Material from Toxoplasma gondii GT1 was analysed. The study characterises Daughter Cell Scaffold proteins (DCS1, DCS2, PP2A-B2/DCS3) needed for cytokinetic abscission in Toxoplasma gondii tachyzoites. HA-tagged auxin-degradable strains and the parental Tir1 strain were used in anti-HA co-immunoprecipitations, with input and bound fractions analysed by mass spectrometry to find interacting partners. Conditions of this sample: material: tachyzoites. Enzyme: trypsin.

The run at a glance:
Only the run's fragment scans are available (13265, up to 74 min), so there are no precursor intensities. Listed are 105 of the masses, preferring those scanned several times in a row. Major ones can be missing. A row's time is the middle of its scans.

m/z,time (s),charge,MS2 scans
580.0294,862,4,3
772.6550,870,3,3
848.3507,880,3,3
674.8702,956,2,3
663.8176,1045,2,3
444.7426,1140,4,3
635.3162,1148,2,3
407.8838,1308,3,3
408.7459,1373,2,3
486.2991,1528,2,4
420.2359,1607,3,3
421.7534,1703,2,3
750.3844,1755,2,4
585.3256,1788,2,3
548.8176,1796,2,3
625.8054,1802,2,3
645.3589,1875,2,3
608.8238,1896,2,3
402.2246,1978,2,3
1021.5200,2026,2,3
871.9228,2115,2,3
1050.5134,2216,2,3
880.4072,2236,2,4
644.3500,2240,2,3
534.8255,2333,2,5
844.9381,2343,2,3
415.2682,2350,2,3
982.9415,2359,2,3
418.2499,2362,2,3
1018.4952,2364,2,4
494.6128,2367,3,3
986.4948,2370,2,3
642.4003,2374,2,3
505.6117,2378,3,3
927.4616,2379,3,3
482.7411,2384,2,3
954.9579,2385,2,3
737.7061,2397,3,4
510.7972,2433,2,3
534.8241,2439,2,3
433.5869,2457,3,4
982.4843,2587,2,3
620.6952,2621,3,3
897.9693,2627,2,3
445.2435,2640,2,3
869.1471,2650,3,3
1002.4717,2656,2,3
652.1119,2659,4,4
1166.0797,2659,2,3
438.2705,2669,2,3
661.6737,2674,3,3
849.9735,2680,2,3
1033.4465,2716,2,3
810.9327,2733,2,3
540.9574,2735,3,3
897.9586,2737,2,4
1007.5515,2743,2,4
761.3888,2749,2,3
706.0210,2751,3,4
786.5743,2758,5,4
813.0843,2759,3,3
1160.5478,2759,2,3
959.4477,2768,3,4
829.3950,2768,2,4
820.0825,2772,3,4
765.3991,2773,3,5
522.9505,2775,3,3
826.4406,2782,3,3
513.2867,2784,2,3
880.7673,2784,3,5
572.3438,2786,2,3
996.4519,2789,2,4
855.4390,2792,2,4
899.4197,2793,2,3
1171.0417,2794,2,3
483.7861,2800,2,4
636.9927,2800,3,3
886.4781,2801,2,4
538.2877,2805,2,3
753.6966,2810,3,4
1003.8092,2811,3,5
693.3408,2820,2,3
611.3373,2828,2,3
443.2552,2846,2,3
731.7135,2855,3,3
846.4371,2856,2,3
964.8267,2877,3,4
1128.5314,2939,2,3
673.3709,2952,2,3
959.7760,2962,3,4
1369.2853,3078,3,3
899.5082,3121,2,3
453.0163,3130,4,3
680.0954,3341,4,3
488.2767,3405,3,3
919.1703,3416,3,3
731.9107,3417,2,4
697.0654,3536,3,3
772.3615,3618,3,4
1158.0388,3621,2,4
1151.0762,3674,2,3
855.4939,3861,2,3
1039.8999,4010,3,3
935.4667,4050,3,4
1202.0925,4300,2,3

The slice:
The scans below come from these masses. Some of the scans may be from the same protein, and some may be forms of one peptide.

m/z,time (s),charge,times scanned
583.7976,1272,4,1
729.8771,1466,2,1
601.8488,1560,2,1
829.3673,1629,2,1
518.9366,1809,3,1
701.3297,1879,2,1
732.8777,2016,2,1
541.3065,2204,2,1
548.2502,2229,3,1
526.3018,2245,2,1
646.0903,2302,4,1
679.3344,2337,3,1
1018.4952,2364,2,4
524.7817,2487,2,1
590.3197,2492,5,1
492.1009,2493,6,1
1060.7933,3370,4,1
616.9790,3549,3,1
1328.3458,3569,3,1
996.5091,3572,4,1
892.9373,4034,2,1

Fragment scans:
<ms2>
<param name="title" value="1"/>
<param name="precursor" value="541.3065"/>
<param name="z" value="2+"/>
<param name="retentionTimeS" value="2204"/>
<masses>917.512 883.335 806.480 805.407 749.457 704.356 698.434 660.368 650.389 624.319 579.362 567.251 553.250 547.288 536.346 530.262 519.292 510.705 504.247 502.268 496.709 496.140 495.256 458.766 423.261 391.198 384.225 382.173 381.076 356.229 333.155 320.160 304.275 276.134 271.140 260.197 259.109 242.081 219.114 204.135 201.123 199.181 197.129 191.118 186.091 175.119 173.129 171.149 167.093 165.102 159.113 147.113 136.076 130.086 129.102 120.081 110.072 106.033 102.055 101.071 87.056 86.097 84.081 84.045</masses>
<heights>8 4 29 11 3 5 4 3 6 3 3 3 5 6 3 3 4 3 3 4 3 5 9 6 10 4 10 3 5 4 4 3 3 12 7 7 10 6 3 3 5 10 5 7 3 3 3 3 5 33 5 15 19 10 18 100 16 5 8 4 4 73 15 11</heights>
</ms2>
Proposed peptide: FQGVNLYIK
ID confidence: confident, 99%
Competing matches: none
From: Polyadenylate-binding protein (TGGT1_224850, S7UWI4)
Peaks accounted for: 84.045 is immonium Q-NH3, 84.081 is immonium K-NH3, 86.097 is immonium L/I, 87.056 is immonium N, 101.071 is immonium Q, 120.081 is immonium F, 129.102 is y1-H2O, 130.086 is y1-NH3, 136.076 is immonium Y, 147.113 is y1, 259.109 is b2-NH3, 260.197 is y2, 271.140 is int. GVN, 276.134 is b2, 333.155 is b3, 384.225 is int. GVNL, 391.198 is int. NLY, 423.261 is y3, 536.346 is y4, 650.389 is y5, 749.457 is y6, 806.480 is y7, 917.512 is y8-NH3

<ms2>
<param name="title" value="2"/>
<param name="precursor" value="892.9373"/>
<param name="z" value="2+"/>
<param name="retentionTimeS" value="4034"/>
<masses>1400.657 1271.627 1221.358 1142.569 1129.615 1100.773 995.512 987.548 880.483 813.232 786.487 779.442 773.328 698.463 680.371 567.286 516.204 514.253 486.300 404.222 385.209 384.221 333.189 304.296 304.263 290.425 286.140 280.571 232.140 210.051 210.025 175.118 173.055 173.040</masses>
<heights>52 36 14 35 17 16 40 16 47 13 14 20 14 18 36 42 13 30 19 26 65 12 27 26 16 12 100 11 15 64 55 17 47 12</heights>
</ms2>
Proposed peptide: no peptide assigned

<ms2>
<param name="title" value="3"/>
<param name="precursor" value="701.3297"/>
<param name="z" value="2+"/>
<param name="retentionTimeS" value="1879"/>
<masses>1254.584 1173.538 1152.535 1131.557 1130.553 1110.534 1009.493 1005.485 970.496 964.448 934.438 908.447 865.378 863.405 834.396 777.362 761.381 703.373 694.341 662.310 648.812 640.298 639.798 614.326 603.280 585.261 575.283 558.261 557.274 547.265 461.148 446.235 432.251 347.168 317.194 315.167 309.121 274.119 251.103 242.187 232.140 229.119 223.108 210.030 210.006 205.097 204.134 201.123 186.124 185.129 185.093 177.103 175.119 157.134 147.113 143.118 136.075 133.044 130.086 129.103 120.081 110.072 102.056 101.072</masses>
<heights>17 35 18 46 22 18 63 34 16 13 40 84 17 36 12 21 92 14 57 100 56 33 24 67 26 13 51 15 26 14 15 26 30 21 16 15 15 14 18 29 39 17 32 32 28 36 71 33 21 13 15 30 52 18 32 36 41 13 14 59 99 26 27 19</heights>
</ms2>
Proposed peptide: FGSTTFVSEEAAR
ID confidence: fairly confident, 90%
Competing matches: none
From: 5'-nucleotidase, C-terminal domain-containing protein (TGGT1_239620, S7W020)
Peaks accounted for: 102.056 is immonium E, 120.081 is immonium F, 175.119 is y1, 177.103 is a2, 205.097 is b2, 274.119 is b3-H2O, 317.194 is y3, 446.235 is y4, 547.265 is y10-NH3++, 557.274 is y5-H2O, 558.261 is y5-NH3, 575.283 is y5, 662.310 is y6, 761.381 is y7, 908.447 is y8, 1009.493 is y9, 1110.534 is y10, 1254.584 is y12

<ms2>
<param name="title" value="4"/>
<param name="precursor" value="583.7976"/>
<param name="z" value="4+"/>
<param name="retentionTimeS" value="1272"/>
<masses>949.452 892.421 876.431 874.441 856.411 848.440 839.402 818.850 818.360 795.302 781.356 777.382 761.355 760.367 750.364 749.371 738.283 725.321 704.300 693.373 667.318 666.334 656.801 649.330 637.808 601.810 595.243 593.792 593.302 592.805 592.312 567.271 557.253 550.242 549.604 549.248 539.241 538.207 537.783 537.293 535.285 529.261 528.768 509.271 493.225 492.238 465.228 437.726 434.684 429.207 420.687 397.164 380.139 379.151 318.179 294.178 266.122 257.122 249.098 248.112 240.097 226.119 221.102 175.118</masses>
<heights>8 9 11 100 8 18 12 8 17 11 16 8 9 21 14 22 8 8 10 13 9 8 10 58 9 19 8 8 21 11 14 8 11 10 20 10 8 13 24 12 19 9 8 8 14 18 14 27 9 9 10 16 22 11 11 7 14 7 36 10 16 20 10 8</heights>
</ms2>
Proposed peptide: QHMIGPKPGAGQQQPQGGPGSFK
ID confidence: confident, 99%
Competing matches: none
From: Polyadenylate-binding protein (TGGT1_224850, S7UWI4)
Peaks accounted for: 226.119 is int. QP, 248.112 is b2-H2O, 249.098 is b2-NH3, 266.122 is b2, 294.178 is y2, 379.151 is b3-H2O, 380.139 is b3-NH3, 397.164 is b3, 429.207 is y9-NH3++, 437.726 is y9++, 465.228 is b9-NH3++, 492.238 is b4-H2O, 493.225 is b4-NH3, 509.271 is b10++, 528.768 is b11-H2O++, 529.261 is b11-NH3++, 535.285 is y5, 537.783 is b11++, 550.242 is b5-NH3, 567.271 is b5, 592.312 is y6, 592.805 is b12-H2O++, 593.302 is b12-NH3++, 601.810 is b12++, 649.330 is y7, 760.367 is y8-NH3, 777.382 is y8, 874.441 is y9

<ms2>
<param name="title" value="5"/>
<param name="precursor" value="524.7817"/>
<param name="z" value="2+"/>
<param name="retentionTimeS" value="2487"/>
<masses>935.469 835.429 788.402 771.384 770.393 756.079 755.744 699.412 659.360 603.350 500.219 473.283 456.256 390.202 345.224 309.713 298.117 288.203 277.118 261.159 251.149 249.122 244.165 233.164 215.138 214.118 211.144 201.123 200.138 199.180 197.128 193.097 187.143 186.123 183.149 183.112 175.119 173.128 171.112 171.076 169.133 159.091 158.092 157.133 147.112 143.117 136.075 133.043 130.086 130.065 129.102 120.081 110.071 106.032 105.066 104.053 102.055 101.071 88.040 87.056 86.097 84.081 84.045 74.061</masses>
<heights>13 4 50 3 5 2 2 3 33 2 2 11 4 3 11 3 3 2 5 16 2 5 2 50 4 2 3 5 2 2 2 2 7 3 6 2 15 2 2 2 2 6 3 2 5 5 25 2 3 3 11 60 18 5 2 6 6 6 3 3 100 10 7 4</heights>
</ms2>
Proposed peptide: LFEWQGIR
ID confidence: confident, 99%
Competing matches: none
From: 5'-nucleotidase, C-terminal domain-containing protein (TGGT1_239620, S7W020)
Peaks accounted for: 84.045 is immonium E-H2O, 86.097 is immonium L/I, 101.071 is immonium Q, 102.055 is immonium E, 120.081 is immonium F, 143.117 is int. GI-CO, 158.092 is y1-NH3, 159.091 is immonium W, 171.112 is int. GI, 175.119 is y1, 233.164 is a2, 249.122 is int. FE-CO, 261.159 is b2, 277.118 is int. FE, 288.203 is y2, 345.224 is y3, 390.202 is b3, 456.256 is y4-NH3, 473.283 is y4, 659.360 is y5, 770.393 is y6-H2O, 771.384 is y6-NH3, 788.402 is y6, 935.469 is y7

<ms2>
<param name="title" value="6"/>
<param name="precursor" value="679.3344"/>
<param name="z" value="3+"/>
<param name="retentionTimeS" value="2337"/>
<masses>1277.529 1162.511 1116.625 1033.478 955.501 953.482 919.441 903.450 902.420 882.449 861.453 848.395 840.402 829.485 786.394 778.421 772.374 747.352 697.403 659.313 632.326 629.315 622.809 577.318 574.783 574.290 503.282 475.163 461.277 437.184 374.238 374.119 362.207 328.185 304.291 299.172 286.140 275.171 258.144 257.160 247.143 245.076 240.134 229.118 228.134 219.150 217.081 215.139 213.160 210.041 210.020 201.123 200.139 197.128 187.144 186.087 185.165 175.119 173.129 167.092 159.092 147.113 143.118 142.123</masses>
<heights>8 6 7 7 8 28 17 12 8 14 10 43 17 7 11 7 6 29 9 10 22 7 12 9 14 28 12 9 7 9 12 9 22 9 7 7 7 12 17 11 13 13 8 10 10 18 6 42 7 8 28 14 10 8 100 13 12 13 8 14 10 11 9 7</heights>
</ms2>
Proposed peptide: TIFVANLDENATDEEVQK
ID confidence: confident, 99%
Competing matches: none
From: RNA recognition motif-containing protein (TGGT1_290660, A0A125YNP2)
Peaks accounted for: 147.113 is y1, 186.087 is int. AN, 187.144 is a2, 197.128 is b2-H2O, 200.139 is int. NL-CO, 201.123 is int. LD-CO, 215.139 is b2, 217.081 is int. TD, 219.150 is int. FV-CO, 228.134 is int. NL, 229.118 is int. LD, 245.076 is int. DE, 247.143 is int. FV, 257.160 is y2-H2O, 258.144 is y2-NH3, 275.171 is y2, 299.172 is int. ANL, 362.207 is b3, 374.119 is int. DEE, 374.238 is y3, 461.277 is b4, 475.163 is int. TDEE, 503.282 is y4, 632.326 is y5, 747.352 is y6, 848.395 is y7, 902.420 is y8-NH3, 919.441 is y8, 1033.478 is y9, 1162.511 is y10

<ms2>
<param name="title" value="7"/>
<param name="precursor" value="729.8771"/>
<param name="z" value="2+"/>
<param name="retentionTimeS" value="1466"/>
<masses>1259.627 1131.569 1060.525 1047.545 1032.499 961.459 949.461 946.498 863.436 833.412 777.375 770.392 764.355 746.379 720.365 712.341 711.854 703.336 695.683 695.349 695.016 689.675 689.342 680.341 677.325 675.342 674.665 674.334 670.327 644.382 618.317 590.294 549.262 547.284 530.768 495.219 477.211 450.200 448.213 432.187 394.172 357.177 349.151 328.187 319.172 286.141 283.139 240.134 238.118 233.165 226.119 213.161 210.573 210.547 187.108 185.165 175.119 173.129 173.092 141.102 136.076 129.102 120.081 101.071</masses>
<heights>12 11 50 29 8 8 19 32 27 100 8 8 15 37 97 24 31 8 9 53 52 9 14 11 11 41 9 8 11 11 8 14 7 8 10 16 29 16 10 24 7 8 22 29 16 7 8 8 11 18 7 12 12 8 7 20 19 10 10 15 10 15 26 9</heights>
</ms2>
Proposed peptide: IVDVAAADQKEQTA
ID confidence: leaning, 70%
Competing matches: none
From: 5'-nucleotidase, C-terminal domain-containing protein (TGGT1_239620, S7W020), if the peptide is right
Peaks accounted for: 101.071 is immonium Q, 173.092 is y2-H2O, 185.165 is a2, 213.161 is b2, 328.187 is b3, 961.459 is y9, 1032.499 is y10, 1131.569 is y11

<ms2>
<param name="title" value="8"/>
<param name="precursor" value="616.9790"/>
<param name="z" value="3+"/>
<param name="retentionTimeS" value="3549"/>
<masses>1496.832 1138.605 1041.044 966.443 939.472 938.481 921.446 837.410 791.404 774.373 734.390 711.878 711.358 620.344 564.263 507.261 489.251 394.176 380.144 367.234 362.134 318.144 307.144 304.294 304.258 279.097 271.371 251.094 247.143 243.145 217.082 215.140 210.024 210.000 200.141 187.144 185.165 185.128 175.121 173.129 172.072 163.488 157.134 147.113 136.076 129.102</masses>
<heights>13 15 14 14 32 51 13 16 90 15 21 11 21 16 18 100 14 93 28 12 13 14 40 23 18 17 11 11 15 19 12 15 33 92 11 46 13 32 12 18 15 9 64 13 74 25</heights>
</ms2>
Proposed peptide: ALYDTFSLFGNILSC[Carbamidomethyl]K
ID confidence: confident, 99%
Competing matches: none
From: Polyadenylate-binding protein (TGGT1_224850, S7UWI4)
Peaks accounted for: 129.102 is y1-H2O, 136.076 is immonium Y, 147.113 is y1, 157.134 is a2, 172.072 is int. GN, 185.128 is b2, 217.082 is int. DT, 279.097 is int. YD, 307.144 is y2, 362.134 is int. YDT-H2O, 380.144 is int. YDT, 394.176 is y3, 489.251 is y4-H2O, 507.261 is y4, 564.263 is b5, 620.344 is y5, 734.390 is y6, 774.373 is y7-NH3, 791.404 is y7, 921.446 is y8-NH3, 938.481 is y8, 1138.605 is y10

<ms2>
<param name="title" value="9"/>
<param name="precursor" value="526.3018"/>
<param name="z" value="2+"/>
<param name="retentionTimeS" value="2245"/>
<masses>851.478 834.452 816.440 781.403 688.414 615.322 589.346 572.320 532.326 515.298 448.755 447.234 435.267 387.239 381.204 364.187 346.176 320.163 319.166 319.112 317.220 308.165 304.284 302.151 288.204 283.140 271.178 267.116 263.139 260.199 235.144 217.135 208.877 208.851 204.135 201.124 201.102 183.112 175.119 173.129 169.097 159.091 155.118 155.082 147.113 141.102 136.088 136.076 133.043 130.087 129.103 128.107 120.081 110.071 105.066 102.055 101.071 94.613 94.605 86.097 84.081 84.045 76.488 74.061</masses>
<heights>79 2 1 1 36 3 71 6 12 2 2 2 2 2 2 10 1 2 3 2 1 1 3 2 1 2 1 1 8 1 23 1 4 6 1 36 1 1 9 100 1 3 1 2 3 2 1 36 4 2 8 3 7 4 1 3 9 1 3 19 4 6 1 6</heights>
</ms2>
Proposed peptide: TVYVGPFIR
ID confidence: confident, 99%
Competing matches: none
From: Polyadenylate-binding protein (TGGT1_224850, S7UWI4)
Peaks accounted for: 74.061 is a1, 86.097 is immonium L/I, 120.081 is immonium F, 136.076 is immonium Y, 155.082 is int. GP, 173.129 is a2, 175.119 is y1, 183.112 is b2-H2O, 201.124 is b2, 235.144 is int. VY-CO, 263.139 is int. VY, 271.178 is y2-NH3, 288.204 is y2, 302.151 is int. GPF, 320.163 is int. YVG, 346.176 is b3-H2O, 364.187 is b3, 515.298 is y4-NH3, 532.326 is y4, 572.320 is y5-NH3, 589.346 is y5, 688.414 is y6, 834.452 is y7-NH3, 851.478 is y7

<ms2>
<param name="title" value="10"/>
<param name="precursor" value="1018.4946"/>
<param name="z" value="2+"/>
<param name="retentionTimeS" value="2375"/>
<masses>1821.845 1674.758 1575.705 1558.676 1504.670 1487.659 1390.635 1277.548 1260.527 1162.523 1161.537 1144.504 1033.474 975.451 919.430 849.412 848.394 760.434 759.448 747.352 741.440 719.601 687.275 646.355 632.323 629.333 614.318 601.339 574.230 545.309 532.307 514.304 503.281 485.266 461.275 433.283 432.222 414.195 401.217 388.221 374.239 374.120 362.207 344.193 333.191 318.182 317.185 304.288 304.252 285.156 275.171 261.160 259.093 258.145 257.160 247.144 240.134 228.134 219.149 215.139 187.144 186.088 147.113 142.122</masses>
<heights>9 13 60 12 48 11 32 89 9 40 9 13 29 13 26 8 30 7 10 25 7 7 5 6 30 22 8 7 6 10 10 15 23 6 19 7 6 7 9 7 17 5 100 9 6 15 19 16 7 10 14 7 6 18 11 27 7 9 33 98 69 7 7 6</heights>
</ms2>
Same neutral mass as scan 6, in a different charge state. Recurring here: that scan's y3, y4, y5, y6, y7, y8, y9 and y10.
Proposed peptide: TIFVANLDENATDEEVQK
ID confidence: confident, 99%
Competing matches: none
From: RNA recognition motif-containing protein (TGGT1_290660, A0A125YNP2)
Peaks accounted for: 147.113 is y1, 186.088 is int. AN, 187.144 is a2, 215.139 is b2, 219.149 is int. FV-CO, 228.134 is int. NL, 247.144 is int. FV, 257.160 is y2-H2O, 258.145 is y2-NH3, 259.093 is int. EE, 261.160 is int. IF, 275.171 is y2, 285.156 is int. VAN, 318.182 is int. FVA, 344.193 is b3-H2O, 362.207 is b3, 374.120 is int. DEE, 374.239 is y3, 414.195 is int. ANLD, 432.222 is int. FVAN, 433.283 is a4, 461.275 is b4, 485.266 is y4-H2O, 503.281 is y4, 514.304 is b5-H2O, 532.307 is b5, 614.318 is y5-H2O, 629.333 is b6-NH3, 632.323 is y5, 646.355 is b6, 747.352 is y6, 759.448 is b7, 848.394 is y7, 919.430 is y8, 1033.474 is y9, 1144.504 is y10-H2O, 1162.523 is y10, 1260.527 is y11-NH3, 1277.548 is y11, 1390.635 is y12, 1487.659 is y13-NH3, 1504.670 is y13, 1558.676 is y14-NH3, 1575.705 is y14, 1674.758 is y15, 1821.845 is y16

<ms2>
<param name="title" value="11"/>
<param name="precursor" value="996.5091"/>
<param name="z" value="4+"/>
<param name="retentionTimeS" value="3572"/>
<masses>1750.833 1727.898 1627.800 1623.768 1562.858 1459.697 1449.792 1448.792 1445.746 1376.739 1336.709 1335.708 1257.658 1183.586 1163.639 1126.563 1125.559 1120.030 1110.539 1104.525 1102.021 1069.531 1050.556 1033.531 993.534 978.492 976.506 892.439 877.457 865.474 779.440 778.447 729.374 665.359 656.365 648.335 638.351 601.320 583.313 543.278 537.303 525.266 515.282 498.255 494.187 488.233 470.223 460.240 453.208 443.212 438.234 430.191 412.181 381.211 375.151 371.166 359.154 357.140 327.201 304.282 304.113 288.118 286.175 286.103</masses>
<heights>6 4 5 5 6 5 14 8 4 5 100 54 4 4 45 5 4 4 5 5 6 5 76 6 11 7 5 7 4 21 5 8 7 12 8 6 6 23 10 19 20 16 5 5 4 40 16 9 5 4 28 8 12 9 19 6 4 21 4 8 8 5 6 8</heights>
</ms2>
Proposed peptide: SDTALIQYSDPLYATIAHNYIQGANVLGQSLQVGFSK
ID confidence: fairly confident, 90%
Competing matches: none
From: RNA recognition motif-containing protein (TGGT1_290660, A0A125YNP2)
Peaks accounted for: 286.103 is b3-H2O, 286.175 is int. TAL, 304.113 is b3, 327.201 is int. NVL, 357.140 is b4-H2O, 371.166 is int. QGAN, 375.151 is b4, 381.211 is y3, 438.234 is y4, 460.240 is a5, 470.223 is b5-H2O, 488.233 is b5, 494.187 is int. QYSD, 537.303 is y5, 583.313 is b6-H2O, 601.320 is b6, 648.335 is y6-NH3, 665.359 is y6, 729.374 is b7, 778.447 is y7, 865.474 is y8, 892.439 is b8, 976.506 is y9-NH3, 993.534 is y9, 1033.531 is y10-NH3, 1050.556 is y10, 1110.539 is b20-H2O++, 1163.639 is y11, 1376.739 is y13
Likely co-fragmented peptide: SEAAALLPLFTSTVC[Carbamidomethyl]AALR, charge 2, m/z 996.03; its peaks: 288.118 is b3, 359.154 is b4, 430.191 is b5, 543.278 is b6, 877.457 is y8, 1335.708 is y12, 1448.792 is y13

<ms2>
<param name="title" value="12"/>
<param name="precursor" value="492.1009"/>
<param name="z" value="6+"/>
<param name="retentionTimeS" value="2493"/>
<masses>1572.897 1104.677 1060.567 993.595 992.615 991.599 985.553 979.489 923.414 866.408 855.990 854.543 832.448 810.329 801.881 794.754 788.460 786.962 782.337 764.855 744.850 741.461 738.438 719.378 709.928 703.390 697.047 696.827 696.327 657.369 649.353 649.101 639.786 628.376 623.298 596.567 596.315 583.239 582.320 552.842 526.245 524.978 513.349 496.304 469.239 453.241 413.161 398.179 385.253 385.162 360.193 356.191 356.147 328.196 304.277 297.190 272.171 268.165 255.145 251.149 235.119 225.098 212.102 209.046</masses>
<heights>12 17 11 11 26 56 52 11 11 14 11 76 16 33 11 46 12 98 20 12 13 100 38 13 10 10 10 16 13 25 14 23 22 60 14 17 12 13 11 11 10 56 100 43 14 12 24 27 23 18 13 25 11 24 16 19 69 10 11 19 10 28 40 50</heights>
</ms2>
Proposed peptide: LGAGGPLGMSHPYHPGSNLLHLLDKLPR
ID confidence: confident, 99%
Competing matches: none
From: RNA recognition motif-containing protein (TGGT1_290660, A0A125YNP2)
Peaks accounted for: 212.102 is int. GGP, 225.098 is int. SH, 235.119 is int. HP, 251.149 is int. LH, 255.145 is y2-NH3, 268.165 is int. GPL, 272.171 is y2, 328.196 is a5, 356.191 is b5, 385.253 is y3, 398.179 is int. HPY, 413.161 is int. GMSH, 453.241 is b6, 469.239 is int. PGSNL, 496.304 is y8++, 513.349 is y4, 524.978 is y14+++, 552.842 is y9++, 582.320 is int. PGSNLL, 623.298 is int. PLGMSH, 628.376 is y5, 657.369 is y17+++, 709.928 is y12++, 738.438 is y13++, 741.461 is y6, 786.962 is y14++, 794.754 is y21+++, 832.448 is y22+++, 854.543 is y7, 985.553 is y17++, 991.599 is y8, 1104.677 is y9

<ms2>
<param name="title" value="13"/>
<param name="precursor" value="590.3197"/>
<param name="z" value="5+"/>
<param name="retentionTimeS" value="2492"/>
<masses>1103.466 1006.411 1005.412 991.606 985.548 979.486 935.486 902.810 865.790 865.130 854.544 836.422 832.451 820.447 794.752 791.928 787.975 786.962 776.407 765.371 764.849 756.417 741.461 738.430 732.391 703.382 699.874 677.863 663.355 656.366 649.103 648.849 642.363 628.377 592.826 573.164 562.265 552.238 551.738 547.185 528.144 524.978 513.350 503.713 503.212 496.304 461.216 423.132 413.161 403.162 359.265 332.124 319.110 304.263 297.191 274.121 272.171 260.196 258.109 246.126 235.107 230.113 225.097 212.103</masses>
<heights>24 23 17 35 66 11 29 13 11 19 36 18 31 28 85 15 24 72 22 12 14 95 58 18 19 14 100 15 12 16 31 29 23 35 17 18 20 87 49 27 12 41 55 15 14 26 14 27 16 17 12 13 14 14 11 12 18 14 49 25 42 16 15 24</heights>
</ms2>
The same neutral mass as scan 12, in a different charge state and at about the same time. Recurring here: scan 12's y8, y8++, y13++, y14++, y14+++, y17++, y21+++ and y22+++.
Proposed peptide: LGAGGPLGMSHPYHPGSNLLHLLDKLPR
ID confidence: fairly confident, 90%
Competing matches: none
From: RNA recognition motif-containing protein (TGGT1_290660, A0A125YNP2)
Peaks accounted for: 212.103 is int. GGP, 272.171 is y2, 413.161 is int. GMSH, 496.304 is y8++, 513.350 is y4, 524.978 is y14+++, 628.377 is y5, 738.430 is y13++, 741.461 is y6, 765.371 is b16++, 786.962 is y14++, 794.752 is y21+++, 832.451 is y22+++, 854.544 is y7, 902.810 is y25+++, 985.548 is y17++, 991.606 is y8

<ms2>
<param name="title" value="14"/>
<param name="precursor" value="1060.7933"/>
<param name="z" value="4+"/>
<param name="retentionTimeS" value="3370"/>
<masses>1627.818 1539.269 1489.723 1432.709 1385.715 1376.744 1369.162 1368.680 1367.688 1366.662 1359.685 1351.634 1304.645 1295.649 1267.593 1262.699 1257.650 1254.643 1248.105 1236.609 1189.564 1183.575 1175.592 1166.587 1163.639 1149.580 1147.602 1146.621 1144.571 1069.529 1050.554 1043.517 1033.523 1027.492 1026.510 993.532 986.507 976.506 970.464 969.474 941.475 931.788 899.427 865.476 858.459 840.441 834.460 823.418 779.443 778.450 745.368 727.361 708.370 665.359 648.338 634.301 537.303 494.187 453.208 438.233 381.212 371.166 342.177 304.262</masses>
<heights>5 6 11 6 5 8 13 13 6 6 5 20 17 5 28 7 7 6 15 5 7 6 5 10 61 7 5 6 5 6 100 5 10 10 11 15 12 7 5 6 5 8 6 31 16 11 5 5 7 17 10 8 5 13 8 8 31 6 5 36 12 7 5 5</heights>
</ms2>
Against scan 11, this peptide measures about 257.14 Da heavier. Shared peaks include scan 11's y5, y6, y7, y8, y9, y10, y11 and y13. Shifted by that mass: scan 11's b5 to 745.368 (b7 here), b6 to 858.459 (b8 here), b7 to 986.507 (b9 here), b8 to 1149.580 (b10 here).
Proposed peptide: EKSDTALIQYSDPLYATIAHNYIQGANVLGQSLQVGFSK
ID confidence: confident, 99%
Competing matches: none
From: RNA recognition motif-containing protein (TGGT1_290660, A0A125YNP2)
Peaks accounted for: 342.177 is int. GANV, 371.166 is int. QGAN, 381.212 is y3, 438.233 is y4, 494.187 is int. QYSD, 537.303 is y5, 648.338 is y6-NH3, 665.359 is y6, 727.361 is b7-H2O, 745.368 is b7, 778.450 is y7, 840.441 is b8-H2O, 858.459 is b8, 865.476 is y8, 931.788 is b25+++, 969.474 is b9-NH3, 976.506 is y9-NH3, 986.507 is b9, 993.532 is y9, 1026.510 is b28+++, 1033.523 is y10-NH3, 1050.554 is y10, 1146.621 is y11-NH3, 1149.580 is b10, 1163.639 is y11, 1166.587 is b21++, 1236.609 is b11, 1248.105 is b22++, 1262.699 is y12, 1295.649 is b23-H2O++, 1304.645 is b23++, 1351.634 is b12, 1359.685 is b24-H2O++, 1368.680 is b24++, 1376.744 is y13, 1432.709 is b26++, 1489.723 is b27++, 1539.269 is b28++, 1627.818 is y30++

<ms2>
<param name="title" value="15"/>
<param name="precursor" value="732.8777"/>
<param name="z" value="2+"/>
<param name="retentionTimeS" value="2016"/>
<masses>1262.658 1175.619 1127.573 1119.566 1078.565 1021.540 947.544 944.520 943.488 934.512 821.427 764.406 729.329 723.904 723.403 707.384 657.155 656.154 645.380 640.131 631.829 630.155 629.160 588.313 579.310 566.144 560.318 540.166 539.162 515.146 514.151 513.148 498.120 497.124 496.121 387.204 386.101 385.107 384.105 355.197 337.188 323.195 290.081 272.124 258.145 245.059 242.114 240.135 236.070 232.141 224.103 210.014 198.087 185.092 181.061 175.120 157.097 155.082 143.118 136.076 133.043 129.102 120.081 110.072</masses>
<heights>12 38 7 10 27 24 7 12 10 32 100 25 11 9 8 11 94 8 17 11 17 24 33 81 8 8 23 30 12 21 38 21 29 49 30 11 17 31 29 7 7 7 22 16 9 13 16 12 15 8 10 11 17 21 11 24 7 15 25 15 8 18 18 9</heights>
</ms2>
Proposed peptide: TTSPGSLGGFGATVGR
ID confidence: confident, 99%
Competing matches: none
From: Uncharacterized protein (TGGT1_208830, A0A125YGU3)
Peaks accounted for: 120.081 is immonium F, 175.120 is y1, 185.092 is b2-H2O, 224.103 is int. SPG-H2O, 232.141 is y2, 240.135 is int. GSL-H2O, 242.114 is int. SPG, 258.145 is int. GSL, 272.124 is b3-H2O, 355.197 is int. PGSL, 560.318 is y6, 579.310 is y13-H2O++, 588.313 is y13++, 631.829 is y14++, 707.384 is y7, 764.406 is y8, 821.427 is y9, 934.512 is y10, 1021.540 is y11, 1078.565 is y12, 1175.619 is y13, 1262.658 is y14

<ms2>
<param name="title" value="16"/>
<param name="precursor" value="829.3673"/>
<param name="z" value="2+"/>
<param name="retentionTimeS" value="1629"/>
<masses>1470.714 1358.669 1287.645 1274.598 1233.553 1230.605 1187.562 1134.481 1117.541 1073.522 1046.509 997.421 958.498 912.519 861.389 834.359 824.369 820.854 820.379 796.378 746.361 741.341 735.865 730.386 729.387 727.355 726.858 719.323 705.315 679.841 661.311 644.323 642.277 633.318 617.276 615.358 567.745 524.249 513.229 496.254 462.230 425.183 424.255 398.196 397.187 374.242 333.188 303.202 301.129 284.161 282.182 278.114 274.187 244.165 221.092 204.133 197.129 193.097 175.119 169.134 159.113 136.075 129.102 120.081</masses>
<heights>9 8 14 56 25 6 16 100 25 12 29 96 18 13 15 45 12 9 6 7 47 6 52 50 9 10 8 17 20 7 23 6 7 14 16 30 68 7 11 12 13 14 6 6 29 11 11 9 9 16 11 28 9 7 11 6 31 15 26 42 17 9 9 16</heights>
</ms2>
Proposed peptide: GYGFVHYENEESAR
ID confidence: confident, 99%
Competing matches: none
From: Polyadenylate-binding protein (TGGT1_224850, S7UWI4)
Peaks accounted for: 120.081 is immonium F, 136.075 is immonium Y, 175.119 is y1, 193.097 is a2, 221.092 is b2, 278.114 is b3, 301.129 is int. HY, 333.188 is y3, 397.187 is a4, 425.183 is b4, 462.230 is y4, 496.254 is a5, 524.249 is b5, 567.745 is y9++, 617.276 is y10++, 633.318 is a6, 661.311 is b6, 705.315 is y6, 719.323 is y12++, 796.378 is a7, 820.854 is precursor-NH3++, 824.369 is b7, 834.359 is y7, 997.421 is y8, 1134.481 is y9, 1233.553 is y10

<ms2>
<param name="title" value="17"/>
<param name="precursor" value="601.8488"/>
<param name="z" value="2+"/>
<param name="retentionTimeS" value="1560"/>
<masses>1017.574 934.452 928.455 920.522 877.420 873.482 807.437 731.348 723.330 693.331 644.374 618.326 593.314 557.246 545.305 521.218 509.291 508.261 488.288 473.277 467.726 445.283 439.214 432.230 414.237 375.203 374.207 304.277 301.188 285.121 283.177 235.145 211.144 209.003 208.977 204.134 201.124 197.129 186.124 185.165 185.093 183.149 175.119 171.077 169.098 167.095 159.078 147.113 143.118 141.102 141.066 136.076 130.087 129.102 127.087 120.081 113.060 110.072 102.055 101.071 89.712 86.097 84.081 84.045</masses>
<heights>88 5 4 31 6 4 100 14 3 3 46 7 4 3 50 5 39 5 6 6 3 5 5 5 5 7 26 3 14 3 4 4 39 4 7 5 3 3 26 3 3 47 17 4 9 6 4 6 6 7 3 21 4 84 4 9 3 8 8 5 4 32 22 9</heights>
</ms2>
Proposed peptide: GKPLYVGLAER
ID confidence: confident, 99%
Competing matches: none
From: Polyadenylate-binding protein (TGGT1_224850, S7UWI4)
Peaks accounted for: 84.045 is immonium E-H2O, 84.081 is immonium K-NH3, 86.097 is immonium L/I, 102.055 is immonium E, 136.076 is immonium Y, 169.098 is b2-NH3, 175.119 is y1, 183.149 is int. PL-CO, 186.124 is b2, 211.144 is int. PL, 283.177 is b3, 374.207 is int. PLY, 375.203 is y3, 473.277 is int. PLYV, 488.288 is y4, 509.291 is y9++, 545.305 is y5, 644.374 is y6, 807.437 is y7, 920.522 is y8, 1017.574 is y9

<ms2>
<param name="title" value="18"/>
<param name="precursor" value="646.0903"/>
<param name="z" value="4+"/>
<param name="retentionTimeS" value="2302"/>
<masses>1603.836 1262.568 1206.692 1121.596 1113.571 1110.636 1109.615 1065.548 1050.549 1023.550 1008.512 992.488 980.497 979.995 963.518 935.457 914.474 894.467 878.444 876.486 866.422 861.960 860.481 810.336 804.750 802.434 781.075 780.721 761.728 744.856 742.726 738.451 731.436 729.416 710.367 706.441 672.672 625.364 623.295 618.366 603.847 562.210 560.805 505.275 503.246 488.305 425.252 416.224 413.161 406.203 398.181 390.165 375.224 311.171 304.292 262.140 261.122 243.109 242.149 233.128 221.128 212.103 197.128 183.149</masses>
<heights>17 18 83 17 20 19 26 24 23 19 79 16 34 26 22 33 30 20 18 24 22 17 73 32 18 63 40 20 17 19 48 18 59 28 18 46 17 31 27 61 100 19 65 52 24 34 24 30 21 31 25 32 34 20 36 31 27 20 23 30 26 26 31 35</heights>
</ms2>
Compared with scan 12, this peptide measures about 366.23 Da lighter. Moved by the same mass: that scan's y5 to 262.140 (y2 here), y6 to 375.224 (y3 here), y7 to 488.305 (y4 here), y8 to 625.364 (y5 here), y9 to 738.451 (y6 here).
Proposed peptide: LGAGGPLGMSHPYHPGSNLLHLLDK
ID confidence: confident, 99%
Competing matches: none
From: RNA recognition motif-containing protein (TGGT1_290660, A0A125YNP2)
Peaks accounted for: 212.103 is int. GGP, 242.149 is b3, 243.109 is int. GAGG, 262.140 is y2, 375.224 is y3, 398.181 is int. HPY, 413.161 is int. GMSH, 488.305 is y4, 603.847 is y11++, 623.295 is int. PLGMSH, 625.364 is y5, 672.672 is y18+++, 710.367 is y19+++, 738.451 is y6, 742.726 is y20+++, 761.728 is y21+++, 780.721 is y22+++, 802.434 is y14++, 861.960 is y15-H2O++, 914.474 is y16++, 979.995 is y17++, 980.497 is y17++ M+1, 1008.512 is y18++, 1109.615 is y10, 1113.571 is y20++, 1206.692 is y11, 1603.836 is y14

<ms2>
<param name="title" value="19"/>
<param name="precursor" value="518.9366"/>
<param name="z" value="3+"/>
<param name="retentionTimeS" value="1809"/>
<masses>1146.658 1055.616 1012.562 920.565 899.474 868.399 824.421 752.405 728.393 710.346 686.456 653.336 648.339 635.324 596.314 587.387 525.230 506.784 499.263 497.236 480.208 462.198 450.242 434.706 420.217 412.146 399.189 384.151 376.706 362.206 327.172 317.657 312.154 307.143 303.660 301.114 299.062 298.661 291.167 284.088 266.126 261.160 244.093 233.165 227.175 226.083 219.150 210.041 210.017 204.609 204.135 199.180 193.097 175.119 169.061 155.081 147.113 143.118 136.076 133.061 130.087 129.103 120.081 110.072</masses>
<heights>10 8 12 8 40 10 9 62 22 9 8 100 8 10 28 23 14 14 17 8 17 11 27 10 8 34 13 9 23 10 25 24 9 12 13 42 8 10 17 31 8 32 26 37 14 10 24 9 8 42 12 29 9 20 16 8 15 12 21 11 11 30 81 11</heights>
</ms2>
Proposed peptide: EGDQILFVGPHQSK
ID confidence: confident, 99%
Competing matches: none
From: Polyadenylate-binding protein (TGGT1_224850, S7UWI4)
Peaks accounted for: 110.072 is immonium H, 120.081 is immonium F, 129.103 is y1-H2O, 130.087 is y1-NH3, 147.113 is y1, 155.081 is int. GP, 169.061 is b2-H2O, 199.180 is int. IL-CO, 227.175 is int. IL, 233.165 is int. LF-CO, 244.093 is int. DQ, 261.160 is int. LF, 266.126 is int. HQ, 284.088 is b3-H2O, 298.661 is y5++, 301.114 is int. GDQ, 327.172 is y6++, 362.206 is y3, 376.706 is y7++, 412.146 is b4-H2O, 450.242 is y8++, 499.263 is y4, 506.784 is y9++, 525.230 is b5-H2O, 596.314 is y5, 635.324 is y6-H2O, 653.336 is y6, 752.405 is y7, 899.474 is y8, 1012.562 is y9

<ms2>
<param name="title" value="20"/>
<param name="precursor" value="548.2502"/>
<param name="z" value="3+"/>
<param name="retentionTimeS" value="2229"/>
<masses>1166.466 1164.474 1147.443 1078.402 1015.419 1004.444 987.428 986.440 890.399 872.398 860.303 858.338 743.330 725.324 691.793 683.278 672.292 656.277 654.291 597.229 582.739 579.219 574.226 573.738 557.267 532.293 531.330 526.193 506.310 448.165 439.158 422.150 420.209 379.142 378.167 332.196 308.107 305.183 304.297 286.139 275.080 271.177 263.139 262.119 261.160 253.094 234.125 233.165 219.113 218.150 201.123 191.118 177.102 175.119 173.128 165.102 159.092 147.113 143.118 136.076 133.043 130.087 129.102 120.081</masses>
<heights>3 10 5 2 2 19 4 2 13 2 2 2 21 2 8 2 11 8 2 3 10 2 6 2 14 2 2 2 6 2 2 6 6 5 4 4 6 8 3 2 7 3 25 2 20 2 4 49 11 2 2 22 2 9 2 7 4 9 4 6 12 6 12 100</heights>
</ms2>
Proposed peptide: LFAFC[Carbamidomethyl]NFADHDSAK
ID confidence: confident, 99%
Competing matches: none
From: Polyadenylate-binding protein (TGGT1_224850, S7UWI4)
Peaks accounted for: 120.081 is immonium F, 129.102 is y1-H2O, 130.087 is y1-NH3, 133.043 is immonium C(cam), 147.113 is y1, 191.118 is int. FA-CO, 201.123 is y2-NH3, 218.150 is y2, 219.113 is int. FA, 233.165 is a2, 234.125 is int. NF-CO, 253.094 is int. DH, 261.160 is b2, 262.119 is int. NF, 275.080 is int. C[Carbamidomethyl]N, 305.183 is y3, 308.107 is int. FC[Carbamidomethyl], 332.196 is b3, 379.142 is int. AFC[Carbamidomethyl], 420.209 is y4, 422.150 is int. FC[Carbamidomethyl]N, 439.158 is int. ADHD, 557.267 is y5, 573.738 is y10-H2O++, 574.226 is y10-NH3++, 582.739 is y10++, 656.277 is y11++, 672.292 is y6, 683.278 is y12-NH3++, 691.793 is y12++, 725.324 is y7-H2O, 743.330 is y7, 890.399 is y8, 986.440 is y9-H2O, 1004.444 is y9, 1147.443 is y10-NH3, 1164.474 is y10

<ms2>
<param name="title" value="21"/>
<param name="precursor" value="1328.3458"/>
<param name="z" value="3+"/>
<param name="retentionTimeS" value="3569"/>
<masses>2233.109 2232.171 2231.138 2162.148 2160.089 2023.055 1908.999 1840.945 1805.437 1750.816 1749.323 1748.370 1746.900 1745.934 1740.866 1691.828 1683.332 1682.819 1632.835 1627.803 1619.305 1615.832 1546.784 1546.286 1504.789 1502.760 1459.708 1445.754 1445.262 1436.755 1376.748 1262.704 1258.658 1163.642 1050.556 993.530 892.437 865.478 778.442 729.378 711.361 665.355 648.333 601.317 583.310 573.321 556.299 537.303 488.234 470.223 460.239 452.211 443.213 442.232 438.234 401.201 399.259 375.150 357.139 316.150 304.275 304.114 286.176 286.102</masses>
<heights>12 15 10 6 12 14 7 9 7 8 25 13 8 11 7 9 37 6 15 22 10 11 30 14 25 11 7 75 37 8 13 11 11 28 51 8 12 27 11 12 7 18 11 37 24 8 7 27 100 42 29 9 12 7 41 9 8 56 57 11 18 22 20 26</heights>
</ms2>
Same neutral mass as scan 11, at another charge and at about the same time. The peaks in common include scan 11's y5, y6, y7, y8, y9, y10, y11 and y13.
Proposed peptide: SDTALIQYSDPLYATIAHNYIQGANVLGQSLQVGFSK
ID confidence: confident, 99%
Competing matches: none
From: RNA recognition motif-containing protein (TGGT1_290660, A0A125YNP2)
Peaks accounted for: 286.102 is b3-H2O, 286.176 is int. TAL, 304.114 is b3, 357.139 is b4-H2O, 375.150 is b4, 399.259 is int. TALI, 401.201 is int. DTAL, 438.234 is y4, 460.239 is a5, 470.223 is b5-H2O, 488.234 is b5, 537.303 is y5, 573.321 is y11-H2O++, 583.310 is b6-H2O, 601.317 is b6, 648.333 is y6-NH3, 665.355 is y6, 711.361 is b7-H2O, 729.378 is b7, 778.442 is y7, 865.478 is y8, 892.437 is b8, 993.530 is y9, 1050.556 is y10, 1163.642 is y11, 1258.658 is y24++, 1262.704 is y12, 1376.748 is y13, 1436.755 is y27-NH3++, 1445.262 is y27++, 1445.754 is y27++ M+1, 1502.760 is y28++, 1504.789 is y15, 1546.286 is y29++, 1546.784 is y29++ M+1, 1615.832 is y16-NH3, 1619.305 is y30-NH3++, 1627.803 is y30++, 1682.819 is y31-H2O++, 1683.332 is y31-NH3++, 1691.828 is y31++, 1745.934 is y17, 1748.370 is y32++, 1908.999 is y18, 2023.055 is y19, 2160.089 is y20, 2231.138 is y21

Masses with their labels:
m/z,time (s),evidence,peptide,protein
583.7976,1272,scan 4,QHMIGPKPGAGQQQPQGGPGSFK,Polyadenylate-binding protein (S7UWI4)
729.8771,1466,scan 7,IVDVAAADQKEQTA (uncertain),"5'-nucleotidase, C-terminal domain-containing protein (S7W020), if the peptide is right"
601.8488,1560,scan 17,GKPLYVGLAER,Polyadenylate-binding protein (S7UWI4)
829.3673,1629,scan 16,GYGFVHYENEESAR,Polyadenylate-binding protein (S7UWI4)
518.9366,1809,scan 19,EGDQILFVGPHQSK,Polyadenylate-binding protein (S7UWI4)
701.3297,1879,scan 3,FGSTTFVSEEAAR,"5'-nucleotidase, C-terminal domain-containing protein (S7W020)"
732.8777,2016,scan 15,TTSPGSLGGFGATVGR,Uncharacterized protein (A0A125YGU3)
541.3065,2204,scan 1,FQGVNLYIK,Polyadenylate-binding protein (S7UWI4)
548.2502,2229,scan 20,LFAFC[Carbamidomethyl]NFADHDSAK,Polyadenylate-binding protein (S7UWI4)
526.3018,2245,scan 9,TVYVGPFIR,Polyadenylate-binding protein (S7UWI4)
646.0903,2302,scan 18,LGAGGPLGMSHPYHPGSNLLHLLDK,RNA recognition motif-containing protein (A0A125YNP2)
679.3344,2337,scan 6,TIFVANLDENATDEEVQK,RNA recognition motif-containing protein (A0A125YNP2)
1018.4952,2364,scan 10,TIFVANLDENATDEEVQK,RNA recognition motif-containing protein (A0A125YNP2)
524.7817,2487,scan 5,LFEWQGIR,"5'-nucleotidase, C-terminal domain-containing protein (S7W020)"
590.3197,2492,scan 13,LGAGGPLGMSHPYHPGSNLLHLLDKLPR,RNA recognition motif-containing protein (A0A125YNP2)
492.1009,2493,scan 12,LGAGGPLGMSHPYHPGSNLLHLLDKLPR,RNA recognition motif-containing protein (A0A125YNP2)
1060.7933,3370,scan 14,EKSDTALIQYSDPLYATIAHNYIQGANVLGQSLQVGFSK,RNA recognition motif-containing protein (A0A125YNP2)
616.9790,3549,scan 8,ALYDTFSLFGNILSC[Carbamidomethyl]K,Polyadenylate-binding protein (S7UWI4)
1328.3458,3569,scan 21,SDTALIQYSDPLYATIAHNYIQGANVLGQSLQVGFSK,RNA recognition motif-containing protein (A0A125YNP2)
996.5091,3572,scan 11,SDTALIQYSDPLYATIAHNYIQGANVLGQSLQVGFSK,RNA recognition motif-containing protein (A0A125YNP2)
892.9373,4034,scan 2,unlabelled,-

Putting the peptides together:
- Scans 1, 4, 8, 9, 16, 17, 19 and 20: 8 peptides of Polyadenylate-binding protein (TGGT1_224850, S7UWI4). These scans cover residues 186-201, 212-225, 240-248, 301-314, 351-364, 386-394, 456-466 and 629-651 of its 769 residues.
- Scans 3 and 5: 2 peptides of 5'-nucleotidase, C-terminal domain-containing protein (TGGT1_239620, S7W020). These scans cover residues 247-254 and 527-539 of its 882 residues. Scan 7 may belong here too.
- Scans 6, 10, 11, 12, 13, 14, 18 and 21: 5 peptides of RNA recognition motif-containing protein (TGGT1_290660, A0A125YNP2). These scans cover residues 202-229, 277-315 and 367-384 of its 446 residues.